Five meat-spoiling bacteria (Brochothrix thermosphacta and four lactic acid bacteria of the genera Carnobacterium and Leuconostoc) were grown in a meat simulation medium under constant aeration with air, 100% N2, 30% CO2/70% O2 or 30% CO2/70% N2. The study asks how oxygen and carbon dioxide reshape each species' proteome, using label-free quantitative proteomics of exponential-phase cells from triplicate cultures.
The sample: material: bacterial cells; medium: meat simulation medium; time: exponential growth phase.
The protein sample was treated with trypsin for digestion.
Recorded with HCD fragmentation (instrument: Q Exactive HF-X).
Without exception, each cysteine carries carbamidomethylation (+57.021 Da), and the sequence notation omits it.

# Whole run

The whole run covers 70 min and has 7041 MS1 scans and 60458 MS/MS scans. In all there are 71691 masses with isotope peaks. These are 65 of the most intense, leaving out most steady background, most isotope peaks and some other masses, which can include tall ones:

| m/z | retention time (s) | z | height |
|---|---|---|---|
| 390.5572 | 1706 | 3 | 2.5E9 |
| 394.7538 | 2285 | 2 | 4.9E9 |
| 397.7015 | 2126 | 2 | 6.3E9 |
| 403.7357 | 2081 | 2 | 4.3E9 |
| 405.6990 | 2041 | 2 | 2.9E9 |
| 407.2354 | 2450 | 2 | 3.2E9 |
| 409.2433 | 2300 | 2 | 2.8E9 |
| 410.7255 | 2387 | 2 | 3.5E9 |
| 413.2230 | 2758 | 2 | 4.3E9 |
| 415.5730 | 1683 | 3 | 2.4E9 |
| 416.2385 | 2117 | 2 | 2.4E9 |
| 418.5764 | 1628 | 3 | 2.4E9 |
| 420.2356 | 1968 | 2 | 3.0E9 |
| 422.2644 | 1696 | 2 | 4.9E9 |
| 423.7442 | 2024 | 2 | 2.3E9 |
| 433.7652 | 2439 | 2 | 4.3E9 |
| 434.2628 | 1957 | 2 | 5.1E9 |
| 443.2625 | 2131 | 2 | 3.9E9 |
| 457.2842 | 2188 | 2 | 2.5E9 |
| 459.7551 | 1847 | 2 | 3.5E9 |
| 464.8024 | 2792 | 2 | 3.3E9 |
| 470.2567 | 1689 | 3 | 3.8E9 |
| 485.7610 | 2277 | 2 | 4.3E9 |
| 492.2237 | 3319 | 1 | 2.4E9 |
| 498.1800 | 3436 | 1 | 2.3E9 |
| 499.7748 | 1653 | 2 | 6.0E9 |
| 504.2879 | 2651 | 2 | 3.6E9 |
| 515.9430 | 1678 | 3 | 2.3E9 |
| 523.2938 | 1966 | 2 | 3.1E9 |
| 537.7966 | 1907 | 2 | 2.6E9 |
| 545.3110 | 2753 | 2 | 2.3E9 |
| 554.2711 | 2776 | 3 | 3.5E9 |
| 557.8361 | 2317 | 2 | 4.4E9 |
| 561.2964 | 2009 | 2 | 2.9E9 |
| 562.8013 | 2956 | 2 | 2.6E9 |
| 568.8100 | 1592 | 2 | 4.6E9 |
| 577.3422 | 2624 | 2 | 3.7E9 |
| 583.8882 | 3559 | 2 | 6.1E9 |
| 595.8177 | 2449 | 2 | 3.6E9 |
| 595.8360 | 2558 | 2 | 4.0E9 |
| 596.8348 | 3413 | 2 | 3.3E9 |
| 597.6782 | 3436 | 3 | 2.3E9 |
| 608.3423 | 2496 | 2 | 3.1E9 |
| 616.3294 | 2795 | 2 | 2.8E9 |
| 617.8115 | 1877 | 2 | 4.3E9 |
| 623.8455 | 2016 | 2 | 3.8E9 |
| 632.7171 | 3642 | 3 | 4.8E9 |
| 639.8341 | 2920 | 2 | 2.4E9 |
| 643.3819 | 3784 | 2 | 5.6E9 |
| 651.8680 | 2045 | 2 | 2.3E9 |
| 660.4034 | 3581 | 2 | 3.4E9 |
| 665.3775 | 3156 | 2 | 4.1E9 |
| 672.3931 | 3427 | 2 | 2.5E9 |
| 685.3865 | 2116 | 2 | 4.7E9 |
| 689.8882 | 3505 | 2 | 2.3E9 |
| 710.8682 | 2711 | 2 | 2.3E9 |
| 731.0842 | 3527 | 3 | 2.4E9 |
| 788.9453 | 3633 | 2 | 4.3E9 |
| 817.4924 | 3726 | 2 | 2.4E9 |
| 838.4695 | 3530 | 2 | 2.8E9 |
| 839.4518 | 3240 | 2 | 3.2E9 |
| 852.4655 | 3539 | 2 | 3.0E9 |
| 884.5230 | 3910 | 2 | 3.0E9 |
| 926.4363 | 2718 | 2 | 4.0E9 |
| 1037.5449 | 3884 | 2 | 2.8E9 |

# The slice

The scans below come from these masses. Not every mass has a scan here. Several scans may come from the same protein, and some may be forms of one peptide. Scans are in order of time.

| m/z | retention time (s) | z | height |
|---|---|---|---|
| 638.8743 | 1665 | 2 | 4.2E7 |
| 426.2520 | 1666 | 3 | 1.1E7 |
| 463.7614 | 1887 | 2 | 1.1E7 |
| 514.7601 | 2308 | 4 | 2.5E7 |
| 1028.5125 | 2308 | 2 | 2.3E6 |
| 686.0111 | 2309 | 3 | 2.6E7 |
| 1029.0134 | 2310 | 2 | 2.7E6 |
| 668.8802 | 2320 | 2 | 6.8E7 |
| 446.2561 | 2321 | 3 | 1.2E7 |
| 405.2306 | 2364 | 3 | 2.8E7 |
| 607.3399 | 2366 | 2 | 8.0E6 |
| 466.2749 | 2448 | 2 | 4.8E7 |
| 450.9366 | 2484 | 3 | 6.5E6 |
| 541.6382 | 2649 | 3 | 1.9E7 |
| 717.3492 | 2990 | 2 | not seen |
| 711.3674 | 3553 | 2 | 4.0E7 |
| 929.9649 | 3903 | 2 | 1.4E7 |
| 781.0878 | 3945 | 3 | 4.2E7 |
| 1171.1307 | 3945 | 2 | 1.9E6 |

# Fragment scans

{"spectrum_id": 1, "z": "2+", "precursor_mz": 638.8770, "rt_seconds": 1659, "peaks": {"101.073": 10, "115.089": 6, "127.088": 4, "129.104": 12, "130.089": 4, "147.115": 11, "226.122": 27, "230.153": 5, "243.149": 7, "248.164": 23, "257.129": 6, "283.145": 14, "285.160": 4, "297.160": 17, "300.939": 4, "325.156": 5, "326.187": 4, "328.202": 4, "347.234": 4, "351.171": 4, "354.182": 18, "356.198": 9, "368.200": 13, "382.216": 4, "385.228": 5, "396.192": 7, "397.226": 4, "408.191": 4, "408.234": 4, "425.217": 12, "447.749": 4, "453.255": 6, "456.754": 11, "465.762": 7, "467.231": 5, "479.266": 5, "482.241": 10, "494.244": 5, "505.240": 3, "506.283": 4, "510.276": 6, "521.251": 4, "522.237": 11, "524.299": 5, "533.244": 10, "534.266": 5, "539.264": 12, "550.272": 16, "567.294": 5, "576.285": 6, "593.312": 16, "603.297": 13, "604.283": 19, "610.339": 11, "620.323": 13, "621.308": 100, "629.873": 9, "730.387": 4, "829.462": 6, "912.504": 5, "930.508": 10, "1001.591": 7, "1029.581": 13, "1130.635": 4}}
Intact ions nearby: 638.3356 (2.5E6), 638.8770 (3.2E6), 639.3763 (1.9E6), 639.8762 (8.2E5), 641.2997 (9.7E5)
Matched peaks:
m/z 147.12: y1
m/z 248.16: y2
m/z 347.23: y3
m/z 730.39: b8
m/z 829.46: b9
m/z 930.51: b10
m/z 465.76: b10^2
m/z 1029.58: b11
m/z 1130.64: b12
m/z 129.10: y1-18
m/z 130.09: y1-17
m/z 230.15: y2-18
m/z 912.50: b10-18
m/z 456.75: b10-18^2
m/z 506.28: b11-18^2
m/z 1001.59: a11
m/z 629.87: prec-18^2
Putative peptide: RGVGTTGTVTVTK - very likely, 90%
From: 33 kDa chaperonin (hslO, A0A1D2KFB8)

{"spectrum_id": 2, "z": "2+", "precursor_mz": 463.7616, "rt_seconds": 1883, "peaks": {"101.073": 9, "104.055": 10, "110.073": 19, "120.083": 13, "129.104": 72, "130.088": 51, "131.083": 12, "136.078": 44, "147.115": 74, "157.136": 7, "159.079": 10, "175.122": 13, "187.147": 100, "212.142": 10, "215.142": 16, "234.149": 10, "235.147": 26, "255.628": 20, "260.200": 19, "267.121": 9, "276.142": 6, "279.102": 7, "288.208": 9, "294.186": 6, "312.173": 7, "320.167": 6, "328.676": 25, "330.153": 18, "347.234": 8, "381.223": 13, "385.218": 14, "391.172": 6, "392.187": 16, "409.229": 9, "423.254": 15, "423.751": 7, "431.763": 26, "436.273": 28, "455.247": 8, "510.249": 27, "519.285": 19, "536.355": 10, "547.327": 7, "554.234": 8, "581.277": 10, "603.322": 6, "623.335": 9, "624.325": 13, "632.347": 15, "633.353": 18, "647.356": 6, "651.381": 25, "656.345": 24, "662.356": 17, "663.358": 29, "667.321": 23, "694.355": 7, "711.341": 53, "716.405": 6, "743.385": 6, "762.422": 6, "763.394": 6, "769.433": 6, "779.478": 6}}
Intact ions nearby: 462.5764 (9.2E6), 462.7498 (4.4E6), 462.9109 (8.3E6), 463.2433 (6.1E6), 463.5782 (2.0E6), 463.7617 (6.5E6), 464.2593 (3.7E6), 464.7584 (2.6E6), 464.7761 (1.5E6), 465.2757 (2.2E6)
Matched peaks:
m/z 147.12: y1
m/z 260.20: y2
m/z 536.36: y4
m/z 651.38: y5
m/z 779.48: y6
m/z 276.14: b2
m/z 391.17: b3
m/z 554.23: b4
m/z 667.32: b5
m/z 129.10: y1-18
m/z 130.09: y1-17
m/z 212.14: b2-64
m/z 603.32: b5-64
m/z 716.41: b6-64
m/z 431.76: prec-64^2
m/z 455.25: prec-17^2
m/z 392.19: DYL internal
m/z 104.06: immonium M
m/z 136.08: immonium Y
Putative peptide: M(ox)KDYLIK - near certain, 99%
From: 33 kDa chaperonin (hslO, A0A1D2KFB8)

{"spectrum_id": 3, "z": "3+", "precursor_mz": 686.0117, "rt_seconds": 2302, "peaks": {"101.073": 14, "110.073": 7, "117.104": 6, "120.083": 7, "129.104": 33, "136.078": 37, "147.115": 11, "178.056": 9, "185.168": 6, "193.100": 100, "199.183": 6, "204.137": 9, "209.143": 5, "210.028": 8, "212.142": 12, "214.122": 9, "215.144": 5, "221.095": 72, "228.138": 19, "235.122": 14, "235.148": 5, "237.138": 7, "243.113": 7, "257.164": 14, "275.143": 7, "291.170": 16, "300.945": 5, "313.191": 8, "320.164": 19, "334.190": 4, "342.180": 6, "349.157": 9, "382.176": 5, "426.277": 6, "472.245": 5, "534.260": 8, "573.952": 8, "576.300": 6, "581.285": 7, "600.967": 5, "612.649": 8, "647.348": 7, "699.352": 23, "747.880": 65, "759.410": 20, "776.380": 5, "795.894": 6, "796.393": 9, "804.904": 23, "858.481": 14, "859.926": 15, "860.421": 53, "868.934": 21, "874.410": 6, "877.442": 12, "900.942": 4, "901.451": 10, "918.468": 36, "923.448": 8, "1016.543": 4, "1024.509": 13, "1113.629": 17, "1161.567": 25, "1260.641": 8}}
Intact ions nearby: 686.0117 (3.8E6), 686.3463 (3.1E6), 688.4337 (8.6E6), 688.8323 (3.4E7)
Matched peaks:
m/z 147.12: y1
m/z 204.14: y2
m/z 291.17: y3
m/z 534.26: y5
m/z 647.35: y6
m/z 877.44: y8
m/z 1024.51: y9
m/z 1161.57: y10
m/z 581.29: y10^2
m/z 1260.64: y11
m/z 699.35: y12^2
m/z 747.88: y13^2
m/z 804.90: y14^2
m/z 868.93: y15^2
m/z 918.47: y16^2
m/z 612.65: y16^3
m/z 221.10: b2
m/z 320.16: b3
m/z 129.10: y1-18
m/z 795.89: y14-18^2
m/z 796.39: y14-17^2
m/z 859.93: y15-18^2
m/z 860.42: y15-17^2
m/z 193.10: a2
m/z 209.14: HV-28 internal
m/z 228.14: VQ internal
m/z 235.12: PH internal
m/z 237.14: HV internal
m/z 243.11: QN internal
m/z 334.19: PHV internal
m/z 342.18: VQN internal
m/z 101.07: immonium Q
m/z 110.07: immonium H
m/z 120.08: immonium F
m/z 136.08: immonium Y
Putative peptide: GYVQNPHVHFTELNESGK - near certain, 99%
From: 33 kDa chaperonin (hslO, A0A1D2KFB8)

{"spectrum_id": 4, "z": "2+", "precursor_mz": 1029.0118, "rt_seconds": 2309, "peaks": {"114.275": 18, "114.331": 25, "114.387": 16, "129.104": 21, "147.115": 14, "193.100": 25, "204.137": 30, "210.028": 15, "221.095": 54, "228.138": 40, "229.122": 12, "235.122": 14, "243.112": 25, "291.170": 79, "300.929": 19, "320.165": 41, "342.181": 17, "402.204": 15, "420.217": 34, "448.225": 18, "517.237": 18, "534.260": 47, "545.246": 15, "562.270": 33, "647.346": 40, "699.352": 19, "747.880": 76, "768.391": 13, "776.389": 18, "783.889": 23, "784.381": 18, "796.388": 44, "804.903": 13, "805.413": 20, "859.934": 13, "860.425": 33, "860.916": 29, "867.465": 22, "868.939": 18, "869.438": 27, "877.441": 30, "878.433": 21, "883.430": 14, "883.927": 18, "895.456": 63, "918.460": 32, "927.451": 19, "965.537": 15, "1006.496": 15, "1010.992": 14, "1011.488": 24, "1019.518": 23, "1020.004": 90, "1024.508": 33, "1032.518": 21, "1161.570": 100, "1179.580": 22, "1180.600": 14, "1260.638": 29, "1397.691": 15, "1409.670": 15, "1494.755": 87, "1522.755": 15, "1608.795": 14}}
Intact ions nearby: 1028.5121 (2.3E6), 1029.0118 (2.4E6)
Matched peaks:
m/z 147.12: y1
m/z 204.14: y2
m/z 291.17: y3
m/z 420.22: y4
m/z 534.26: y5
m/z 647.35: y6
m/z 776.39: y7
m/z 877.44: y8
m/z 1024.51: y9
m/z 1161.57: y10
m/z 1260.64: y11
m/z 1397.69: y12
m/z 699.35: y12^2
m/z 1494.76: y13
m/z 747.88: y13^2
m/z 1608.80: y14
m/z 804.90: y14^2
m/z 868.94: y15^2
m/z 918.46: y16^2
m/z 221.10: b2
m/z 320.17: b3
m/z 448.23: b4
m/z 562.27: b5
m/z 796.39: b7
m/z 895.46: b8
m/z 1032.52: b9
m/z 1179.58: b10
m/z 1409.67: b12
m/z 1522.76: b13
m/z 883.43: b15^2
m/z 129.10: y1-18
m/z 402.20: y4-18
m/z 517.24: y5-17
m/z 1006.50: y9-18
m/z 859.93: y15-18^2
m/z 545.25: b5-17
m/z 878.43: b8-17
m/z 193.10: a2
m/z 768.39: a7
m/z 867.47: a8
m/z 1020.00: prec-17^2
m/z 228.14: VQ internal
m/z 235.12: PH internal
m/z 243.11: QN internal
m/z 342.18: VQN internal
m/z 869.44: y15^2 isotope
m/z 883.93: b15^2 isotope
Putative peptide: GYVQNPHVHFTELNESGK as its M+1 isotope - near certain, 99%
From: 33 kDa chaperonin (hslO, A0A1D2KFB8)

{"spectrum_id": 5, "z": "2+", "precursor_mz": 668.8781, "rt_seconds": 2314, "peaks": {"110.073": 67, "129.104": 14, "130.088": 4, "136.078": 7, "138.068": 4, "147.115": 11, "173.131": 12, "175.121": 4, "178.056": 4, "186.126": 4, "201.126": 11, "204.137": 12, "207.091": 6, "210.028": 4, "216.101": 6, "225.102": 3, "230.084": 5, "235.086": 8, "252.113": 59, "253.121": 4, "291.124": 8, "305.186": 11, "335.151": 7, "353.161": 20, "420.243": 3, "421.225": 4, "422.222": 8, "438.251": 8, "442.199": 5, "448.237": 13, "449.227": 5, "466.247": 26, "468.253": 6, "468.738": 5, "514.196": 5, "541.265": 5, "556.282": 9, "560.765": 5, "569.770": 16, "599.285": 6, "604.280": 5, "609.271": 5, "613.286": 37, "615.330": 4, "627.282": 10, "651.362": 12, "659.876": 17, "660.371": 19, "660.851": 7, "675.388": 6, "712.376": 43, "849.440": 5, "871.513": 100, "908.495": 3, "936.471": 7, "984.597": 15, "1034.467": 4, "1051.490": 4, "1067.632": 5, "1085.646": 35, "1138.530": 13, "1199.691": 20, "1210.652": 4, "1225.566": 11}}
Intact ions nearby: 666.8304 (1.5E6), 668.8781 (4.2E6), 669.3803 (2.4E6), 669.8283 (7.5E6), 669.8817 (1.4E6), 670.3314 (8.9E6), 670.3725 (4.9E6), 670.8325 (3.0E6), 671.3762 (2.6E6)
Matched peaks:
m/z 175.12: y1
m/z 675.39: y7
m/z 871.51: y9
m/z 984.60: y10
m/z 1085.65: y11
m/z 1199.69: y12
m/z 252.11: b2
m/z 353.16: b3
m/z 466.25: b4
m/z 1067.63: y11-18
m/z 235.09: b2-17
m/z 335.15: b3-18
m/z 448.24: b4-18
m/z 438.25: a4
m/z 659.88: prec-18^2
m/z 660.37: prec-17^2
m/z 173.13: VT-28 internal
m/z 201.13: VT internal
m/z 216.10: NT internal
m/z 110.07: immonium H
Putative peptide: HNTLPVTSAALGR - near certain, 99%
From: 33 kDa chaperonin (hslO, A0A1D2KFB8)

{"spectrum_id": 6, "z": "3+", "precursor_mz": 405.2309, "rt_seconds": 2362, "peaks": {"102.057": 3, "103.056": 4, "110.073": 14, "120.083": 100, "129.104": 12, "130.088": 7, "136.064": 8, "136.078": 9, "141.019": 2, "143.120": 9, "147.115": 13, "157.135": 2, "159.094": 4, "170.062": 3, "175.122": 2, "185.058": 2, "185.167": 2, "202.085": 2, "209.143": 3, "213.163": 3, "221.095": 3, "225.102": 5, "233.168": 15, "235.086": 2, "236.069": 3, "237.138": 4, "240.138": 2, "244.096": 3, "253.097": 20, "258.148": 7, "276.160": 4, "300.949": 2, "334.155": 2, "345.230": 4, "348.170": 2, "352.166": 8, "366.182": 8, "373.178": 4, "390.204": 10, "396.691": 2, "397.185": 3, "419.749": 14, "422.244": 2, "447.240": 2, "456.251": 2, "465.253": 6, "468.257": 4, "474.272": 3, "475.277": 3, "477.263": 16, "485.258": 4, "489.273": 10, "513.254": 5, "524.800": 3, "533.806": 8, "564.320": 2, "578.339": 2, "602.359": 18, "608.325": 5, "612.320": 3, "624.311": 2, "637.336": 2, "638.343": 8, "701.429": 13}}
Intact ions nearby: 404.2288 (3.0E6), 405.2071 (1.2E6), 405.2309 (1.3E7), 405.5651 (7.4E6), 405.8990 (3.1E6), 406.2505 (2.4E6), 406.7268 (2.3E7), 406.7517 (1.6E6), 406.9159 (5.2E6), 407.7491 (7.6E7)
Matched peaks:
m/z 147.12: y1
m/z 276.16: y2
m/z 390.20: y3
m/z 489.27: y4
m/z 602.36: y5
m/z 701.43: y6
m/z 419.75: y7^2
m/z 477.26: y8^2
m/z 533.81: y9^2
m/z 513.25: b4
m/z 612.32: b5
m/z 129.10: y1-18
m/z 130.09: y1-17
m/z 258.15: y2-18
m/z 373.18: y3-17
m/z 468.26: y8-18^2
m/z 524.80: y9-18^2
m/z 233.17: a2
m/z 485.26: a4
m/z 185.17: VL-28 internal
m/z 209.14: HV-28 internal
m/z 213.16: VL internal
m/z 225.10: DH-28 internal
m/z 237.14: HV internal
m/z 244.10: NE internal
m/z 253.10: DH internal
m/z 352.17: DHV internal
m/z 366.18: IDH internal
m/z 456.25: LVNE internal
m/z 465.25: IDHV internal
m/z 102.06: immonium E
m/z 110.07: immonium H
m/z 120.08: immonium F
Putative peptide: FIDHVLVNEK - near certain, 99%
From: Gluconeogenesis factor (mgfK, A0A291KGG2)

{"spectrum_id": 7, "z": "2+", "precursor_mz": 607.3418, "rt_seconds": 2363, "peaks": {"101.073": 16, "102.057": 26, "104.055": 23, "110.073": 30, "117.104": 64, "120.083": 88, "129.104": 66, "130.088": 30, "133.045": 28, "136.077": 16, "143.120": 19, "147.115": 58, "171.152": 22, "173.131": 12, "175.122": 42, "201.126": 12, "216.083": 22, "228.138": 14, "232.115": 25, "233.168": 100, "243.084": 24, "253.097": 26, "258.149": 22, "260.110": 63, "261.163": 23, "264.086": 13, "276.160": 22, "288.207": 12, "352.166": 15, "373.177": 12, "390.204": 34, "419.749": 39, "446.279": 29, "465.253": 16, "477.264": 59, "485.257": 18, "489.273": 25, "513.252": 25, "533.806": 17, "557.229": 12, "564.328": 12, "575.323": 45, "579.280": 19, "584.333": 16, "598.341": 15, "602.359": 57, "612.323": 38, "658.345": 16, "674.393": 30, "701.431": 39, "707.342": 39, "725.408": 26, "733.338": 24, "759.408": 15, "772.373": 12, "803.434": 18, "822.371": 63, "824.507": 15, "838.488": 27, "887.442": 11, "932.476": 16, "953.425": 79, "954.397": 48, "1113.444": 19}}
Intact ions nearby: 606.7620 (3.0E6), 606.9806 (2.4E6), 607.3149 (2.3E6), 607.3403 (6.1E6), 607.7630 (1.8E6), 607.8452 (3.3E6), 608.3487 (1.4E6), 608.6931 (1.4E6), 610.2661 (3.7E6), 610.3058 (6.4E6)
Same neutral mass as scan 6, in a different charge state and at about the same time. Shared peaks include scan 6's y2, y3, y4, y5, y6, y7^2, y8^2 and y9^2.
Matched peaks:
m/z 147.12: y1
m/z 276.16: y2
m/z 390.20: y3
m/z 489.27: y4
m/z 602.36: y5
m/z 701.43: y6
m/z 838.49: y7
m/z 419.75: y7^2
m/z 477.26: y8^2
m/z 533.81: y9^2
m/z 261.16: b2
m/z 513.25: b4
m/z 612.32: b5
m/z 725.41: b6
m/z 129.10: y1-18
m/z 130.09: y1-17
m/z 258.15: y2-18
m/z 373.18: y3-17
m/z 233.17: a2
m/z 485.26: a4
m/z 598.34: prec-18^2
m/z 253.10: DH internal
m/z 352.17: DHV internal
m/z 465.25: IDHV internal
m/z 102.06: immonium E
m/z 110.07: immonium H
m/z 120.08: immonium F
Putative peptide: FIDHVLVNEK - near certain, 99%
From: Gluconeogenesis factor (mgfK, A0A291KGG2)
Probable second peptide in the scan: VCMDQCMIR (2+, m/z 606.76): y1 175.12, b2 260.11, y2 288.21, y4 579.28, y5 707.34, y6 822.37, y8 1113.44

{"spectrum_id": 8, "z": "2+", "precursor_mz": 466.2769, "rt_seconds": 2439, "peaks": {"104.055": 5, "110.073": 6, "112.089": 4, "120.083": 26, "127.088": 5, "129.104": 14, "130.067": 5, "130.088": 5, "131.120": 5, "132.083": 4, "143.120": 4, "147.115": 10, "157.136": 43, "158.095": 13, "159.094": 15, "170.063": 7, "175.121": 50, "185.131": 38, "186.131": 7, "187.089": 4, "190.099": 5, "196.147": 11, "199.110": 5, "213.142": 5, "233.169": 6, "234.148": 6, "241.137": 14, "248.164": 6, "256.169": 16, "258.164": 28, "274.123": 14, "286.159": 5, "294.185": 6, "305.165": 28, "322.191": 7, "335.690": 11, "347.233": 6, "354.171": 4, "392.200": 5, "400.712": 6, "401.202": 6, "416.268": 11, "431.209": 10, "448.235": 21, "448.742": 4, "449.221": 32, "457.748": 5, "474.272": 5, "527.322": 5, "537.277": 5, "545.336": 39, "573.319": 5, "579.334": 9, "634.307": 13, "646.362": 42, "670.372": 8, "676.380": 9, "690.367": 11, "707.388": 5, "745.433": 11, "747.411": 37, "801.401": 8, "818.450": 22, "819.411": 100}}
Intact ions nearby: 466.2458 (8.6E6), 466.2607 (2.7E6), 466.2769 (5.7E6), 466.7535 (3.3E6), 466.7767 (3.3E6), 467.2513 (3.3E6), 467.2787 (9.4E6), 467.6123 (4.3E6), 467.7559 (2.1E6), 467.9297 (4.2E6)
Matched peaks:
m/z 147.12: y1
m/z 234.15: y2
m/z 347.23: y3
m/z 545.34: y5
m/z 676.38: y6
m/z 747.41: y7
m/z 818.45: y8
m/z 185.13: b2
m/z 256.17: b3
m/z 129.10: y1-18
m/z 130.09: y1-17
m/z 527.32: y5-18
m/z 157.14: a2
m/z 104.06: immonium M
Putative peptide: LAAMPTISK - near certain, 99%
From: 33 kDa chaperonin (hslO, A0A1D2KFB8)

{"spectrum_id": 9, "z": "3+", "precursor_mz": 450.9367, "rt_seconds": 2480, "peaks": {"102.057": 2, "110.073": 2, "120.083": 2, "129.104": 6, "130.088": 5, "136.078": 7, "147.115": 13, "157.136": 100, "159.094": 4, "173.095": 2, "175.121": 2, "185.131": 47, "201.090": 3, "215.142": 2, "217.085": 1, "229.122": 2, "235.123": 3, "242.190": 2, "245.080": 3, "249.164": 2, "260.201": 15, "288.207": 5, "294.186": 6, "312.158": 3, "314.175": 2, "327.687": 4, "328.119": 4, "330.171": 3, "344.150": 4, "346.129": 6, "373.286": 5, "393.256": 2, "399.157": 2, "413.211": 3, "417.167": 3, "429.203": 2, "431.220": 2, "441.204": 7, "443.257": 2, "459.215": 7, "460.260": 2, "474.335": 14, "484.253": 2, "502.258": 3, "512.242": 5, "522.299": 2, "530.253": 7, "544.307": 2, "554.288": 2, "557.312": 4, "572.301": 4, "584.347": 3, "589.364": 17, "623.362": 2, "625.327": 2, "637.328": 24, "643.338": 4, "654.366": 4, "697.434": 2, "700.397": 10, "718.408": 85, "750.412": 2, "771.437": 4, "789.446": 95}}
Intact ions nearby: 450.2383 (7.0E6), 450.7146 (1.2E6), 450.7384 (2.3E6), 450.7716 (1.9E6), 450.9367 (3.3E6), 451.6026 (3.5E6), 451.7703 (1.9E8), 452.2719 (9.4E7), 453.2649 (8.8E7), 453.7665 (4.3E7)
Matched peaks:
m/z 175.12: y1
m/z 288.21: y2
m/z 460.26: y4
m/z 557.31: y5
m/z 654.37: y6
m/z 327.69: y6^2
m/z 584.35: b5
m/z 697.43: b6
m/z 120.08: b2-18^2
Putative peptide: KQIDVIPPGDIR - very likely, 90%
From: Gluconeogenesis factor (mgfK, A0A291KGG2)

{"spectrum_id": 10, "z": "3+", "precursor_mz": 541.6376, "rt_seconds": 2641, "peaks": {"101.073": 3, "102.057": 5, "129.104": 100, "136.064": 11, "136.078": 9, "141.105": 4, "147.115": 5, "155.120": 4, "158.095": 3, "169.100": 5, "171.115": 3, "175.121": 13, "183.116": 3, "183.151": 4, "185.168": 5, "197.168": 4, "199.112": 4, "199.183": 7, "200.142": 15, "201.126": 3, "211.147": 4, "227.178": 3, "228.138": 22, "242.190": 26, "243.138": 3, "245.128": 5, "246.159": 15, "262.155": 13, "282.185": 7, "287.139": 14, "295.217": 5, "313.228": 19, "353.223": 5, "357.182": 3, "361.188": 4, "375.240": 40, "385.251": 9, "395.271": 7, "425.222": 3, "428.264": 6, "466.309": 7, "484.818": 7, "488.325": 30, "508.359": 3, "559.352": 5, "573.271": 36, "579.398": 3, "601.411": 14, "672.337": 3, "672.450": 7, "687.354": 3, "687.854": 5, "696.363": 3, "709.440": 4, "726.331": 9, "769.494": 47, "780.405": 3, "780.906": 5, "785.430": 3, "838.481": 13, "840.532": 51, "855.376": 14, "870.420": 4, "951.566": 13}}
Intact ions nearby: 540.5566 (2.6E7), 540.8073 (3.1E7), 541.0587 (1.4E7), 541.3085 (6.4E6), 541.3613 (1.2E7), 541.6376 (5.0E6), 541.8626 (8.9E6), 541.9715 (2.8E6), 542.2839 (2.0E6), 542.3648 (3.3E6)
Matched peaks:
m/z 175.12: y1
m/z 246.16: y2
m/z 361.19: y3
m/z 573.27: y5
m/z 287.14: y5^2
m/z 672.34: y6
m/z 785.43: y7
m/z 709.44: b6
m/z 838.48: b7
m/z 951.57: b8
m/z 158.10: y1-17
m/z 101.07: immonium Q
m/z 102.06: immonium E
Putative peptide: KPIEQLEIVPDDAR - very likely, 90%
From: Gluconeogenesis factor (mgfK, A0A291KGG2)
Probable second peptide in the scan: EGYKELEKPTQSPALILSR (4+, m/z 540.56): y2 262.16, y3 375.24, y4 488.33, y5 601.41, y6 672.45

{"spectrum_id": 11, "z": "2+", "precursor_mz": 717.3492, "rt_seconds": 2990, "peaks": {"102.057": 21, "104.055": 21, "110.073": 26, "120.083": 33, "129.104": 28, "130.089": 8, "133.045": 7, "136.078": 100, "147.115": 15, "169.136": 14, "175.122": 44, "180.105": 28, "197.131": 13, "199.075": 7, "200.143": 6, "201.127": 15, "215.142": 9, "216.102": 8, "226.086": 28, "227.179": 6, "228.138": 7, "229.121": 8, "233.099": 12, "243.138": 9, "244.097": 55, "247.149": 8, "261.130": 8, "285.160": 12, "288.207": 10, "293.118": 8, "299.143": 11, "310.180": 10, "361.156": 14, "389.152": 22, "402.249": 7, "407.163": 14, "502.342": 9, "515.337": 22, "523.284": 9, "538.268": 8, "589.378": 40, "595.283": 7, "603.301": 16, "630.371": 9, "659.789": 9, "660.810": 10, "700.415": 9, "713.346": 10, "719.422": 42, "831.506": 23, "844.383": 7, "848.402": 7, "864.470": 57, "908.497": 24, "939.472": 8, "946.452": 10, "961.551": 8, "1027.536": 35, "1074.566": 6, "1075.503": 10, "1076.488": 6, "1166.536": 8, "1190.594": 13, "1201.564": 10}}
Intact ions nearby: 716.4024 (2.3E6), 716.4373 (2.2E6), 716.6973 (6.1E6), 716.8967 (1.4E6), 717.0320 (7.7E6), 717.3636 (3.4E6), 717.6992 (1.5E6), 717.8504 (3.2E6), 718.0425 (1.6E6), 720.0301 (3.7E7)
Matched peaks:
m/z 175.12: y1
m/z 402.25: y3
m/z 515.34: y4
m/z 630.37: y5
m/z 864.47: y7
m/z 1027.54: y8
m/z 1190.59: y9
m/z 244.10: b2
m/z 407.16: b3
m/z 226.09: b2-18
m/z 389.15: b3-18
m/z 102.06: a1
m/z 216.10: a2
m/z 200.14: QV-28 internal
m/z 201.13: DI-28 internal
m/z 228.14: QV internal
m/z 229.12: DI internal
m/z 120.08: immonium F
m/z 136.08: immonium Y
Putative peptide: ENYYFSDIQVR - near certain, 99%
From: Aryl-phospho-beta-d-glucosidase (bglH, A0A2X0QLW6)
Probable second peptide in the scan: VGYAHGQMTENELESTILR (3+, m/z 716.70): y2 288.21, y4 502.34, y5 589.38, b7 713.35, y7 831.51

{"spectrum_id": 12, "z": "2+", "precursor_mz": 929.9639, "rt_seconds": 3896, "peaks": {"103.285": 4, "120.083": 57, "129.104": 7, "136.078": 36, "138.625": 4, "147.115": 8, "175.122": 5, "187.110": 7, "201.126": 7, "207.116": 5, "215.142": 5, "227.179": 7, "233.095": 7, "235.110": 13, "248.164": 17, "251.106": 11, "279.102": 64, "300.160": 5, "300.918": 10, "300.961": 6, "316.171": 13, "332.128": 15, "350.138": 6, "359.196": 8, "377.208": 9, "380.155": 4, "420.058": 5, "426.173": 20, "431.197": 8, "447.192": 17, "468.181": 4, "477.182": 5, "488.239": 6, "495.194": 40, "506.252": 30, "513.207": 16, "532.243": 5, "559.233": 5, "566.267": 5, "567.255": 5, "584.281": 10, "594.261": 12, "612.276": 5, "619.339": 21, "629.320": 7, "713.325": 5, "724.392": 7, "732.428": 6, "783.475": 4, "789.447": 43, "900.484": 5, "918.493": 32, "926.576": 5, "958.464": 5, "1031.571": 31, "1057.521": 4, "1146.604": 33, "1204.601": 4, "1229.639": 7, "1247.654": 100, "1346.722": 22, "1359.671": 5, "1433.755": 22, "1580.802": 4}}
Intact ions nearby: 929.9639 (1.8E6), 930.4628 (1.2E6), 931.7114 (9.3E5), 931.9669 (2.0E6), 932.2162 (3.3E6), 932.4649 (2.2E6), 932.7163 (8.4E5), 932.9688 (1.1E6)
Matched peaks:
m/z 147.12: y1
m/z 248.16: y2
m/z 377.21: y3
m/z 506.25: y4
m/z 619.34: y5
m/z 732.43: y6
m/z 789.45: y7
m/z 918.49: y8
m/z 1031.57: y9
m/z 1146.60: y10
m/z 1247.65: y11
m/z 1346.72: y12
m/z 1433.76: y13
m/z 279.10: b2
m/z 426.17: b3
m/z 513.21: b4
m/z 612.28: b5
m/z 713.33: b6
m/z 129.10: y1-18
m/z 359.20: y3-18
m/z 488.24: y4-18
m/z 900.48: y8-18
m/z 1229.64: y11-18
m/z 495.19: b4-18
m/z 594.26: b5-18
m/z 251.11: a2
m/z 584.28: a5
m/z 187.11: SV internal
m/z 201.13: VT internal
m/z 207.12: FS-28 internal
m/z 227.18: LI internal
m/z 235.11: FS internal
m/z 300.16: LEG internal
m/z 332.13: DFS-18 internal
m/z 350.14: DFS internal
m/z 120.08: immonium F
m/z 136.08: immonium Y
Putative peptide: YDFSVTDLEGLIEETK - near certain, 99%
From: 33 kDa chaperonin (hslO, A0A1D2KFB8)

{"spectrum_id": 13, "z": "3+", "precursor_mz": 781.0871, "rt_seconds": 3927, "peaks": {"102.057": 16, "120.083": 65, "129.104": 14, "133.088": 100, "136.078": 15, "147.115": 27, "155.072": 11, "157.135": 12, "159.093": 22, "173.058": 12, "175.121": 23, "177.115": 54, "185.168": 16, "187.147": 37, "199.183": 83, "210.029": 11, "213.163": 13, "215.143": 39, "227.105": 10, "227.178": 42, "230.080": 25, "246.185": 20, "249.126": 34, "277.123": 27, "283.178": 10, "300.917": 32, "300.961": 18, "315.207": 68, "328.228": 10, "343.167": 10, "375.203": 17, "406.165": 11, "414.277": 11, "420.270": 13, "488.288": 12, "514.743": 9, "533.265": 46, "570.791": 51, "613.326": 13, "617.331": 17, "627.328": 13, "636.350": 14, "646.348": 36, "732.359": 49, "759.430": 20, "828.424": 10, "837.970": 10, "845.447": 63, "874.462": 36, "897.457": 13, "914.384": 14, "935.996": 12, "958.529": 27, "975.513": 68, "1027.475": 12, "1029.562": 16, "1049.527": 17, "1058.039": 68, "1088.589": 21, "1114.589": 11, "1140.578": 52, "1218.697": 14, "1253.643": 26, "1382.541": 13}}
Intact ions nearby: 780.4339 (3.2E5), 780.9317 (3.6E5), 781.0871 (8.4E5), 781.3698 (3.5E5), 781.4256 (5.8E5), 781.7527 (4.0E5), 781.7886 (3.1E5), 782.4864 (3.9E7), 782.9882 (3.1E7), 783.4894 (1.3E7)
Matched peaks:
m/z 147.12: y1
m/z 246.19: y2
m/z 533.27: y5
m/z 646.35: y6
m/z 759.43: y7
m/z 874.46: y8
m/z 975.51: y9
m/z 1088.59: y10
m/z 936.00: y17^2
m/z 1058.04: y19^2
m/z 1114.59: y20^2
m/z 227.18: b2
m/z 1140.58: b10
m/z 570.79: b10^2
m/z 1253.64: b11
m/z 627.33: b11^2
m/z 129.10: y1-18
m/z 1049.53: y19-17^2
m/z 199.18: a2
m/z 328.23: ILT internal
m/z 102.06: immonium E
Putative peptide: LIDEGRTPEEILTDILGDDVK - near certain, 99%
From: 33 kDa chaperonin (hslO, A0A1D2KFB8)

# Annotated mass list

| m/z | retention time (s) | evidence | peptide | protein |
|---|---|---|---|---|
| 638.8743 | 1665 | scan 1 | RGVGTTGTVTVTK | hslO |
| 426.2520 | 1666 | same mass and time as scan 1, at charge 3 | RGVGTTGTVTVTK | hslO |
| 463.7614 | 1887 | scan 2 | M(ox)KDYLIK | hslO |
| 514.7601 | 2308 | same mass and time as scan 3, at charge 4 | GYVQNPHVHFTELNESGK | hslO |
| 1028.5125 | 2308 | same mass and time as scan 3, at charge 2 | GYVQNPHVHFTELNESGK | hslO |
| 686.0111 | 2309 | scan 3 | GYVQNPHVHFTELNESGK | hslO |
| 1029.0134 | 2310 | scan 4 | GYVQNPHVHFTELNESGK as its M+1 isotope | hslO |
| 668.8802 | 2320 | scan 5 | HNTLPVTSAALGR | hslO |
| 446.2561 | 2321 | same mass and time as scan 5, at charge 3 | HNTLPVTSAALGR | hslO |
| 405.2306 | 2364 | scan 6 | FIDHVLVNEK | mgfK |
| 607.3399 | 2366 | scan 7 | FIDHVLVNEK | mgfK |
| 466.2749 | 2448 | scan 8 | LAAMPTISK | hslO |
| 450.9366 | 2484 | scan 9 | KQIDVIPPGDIR | mgfK |
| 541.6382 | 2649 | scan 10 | KPIEQLEIVPDDAR | mgfK |
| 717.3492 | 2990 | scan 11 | ENYYFSDIQVR | bglH |
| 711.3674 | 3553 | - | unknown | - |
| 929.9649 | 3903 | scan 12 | YDFSVTDLEGLIEETK | hslO |
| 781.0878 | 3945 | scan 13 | LIDEGRTPEEILTDILGDDVK | hslO |
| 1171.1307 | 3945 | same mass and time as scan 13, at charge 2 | LIDEGRTPEEILTDILGDDVK | hslO |

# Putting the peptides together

- Scans 1, 2, 3, 4, 5, 8, 12 and 13: 7 peptides of 33 kDa chaperonin (hslO, A0A1D2KFB8). These scans cover residues 1-7, 33-45, 88-105, 110-122, 197-226 and 277-292 of its 294 residues.
- Scans 6, 7, 9 and 10: 3 peptides of Gluconeogenesis factor (mgfK, A0A291KGG2). These scans cover residues 51-62, 157-170 and 249-258 of its 321 residues.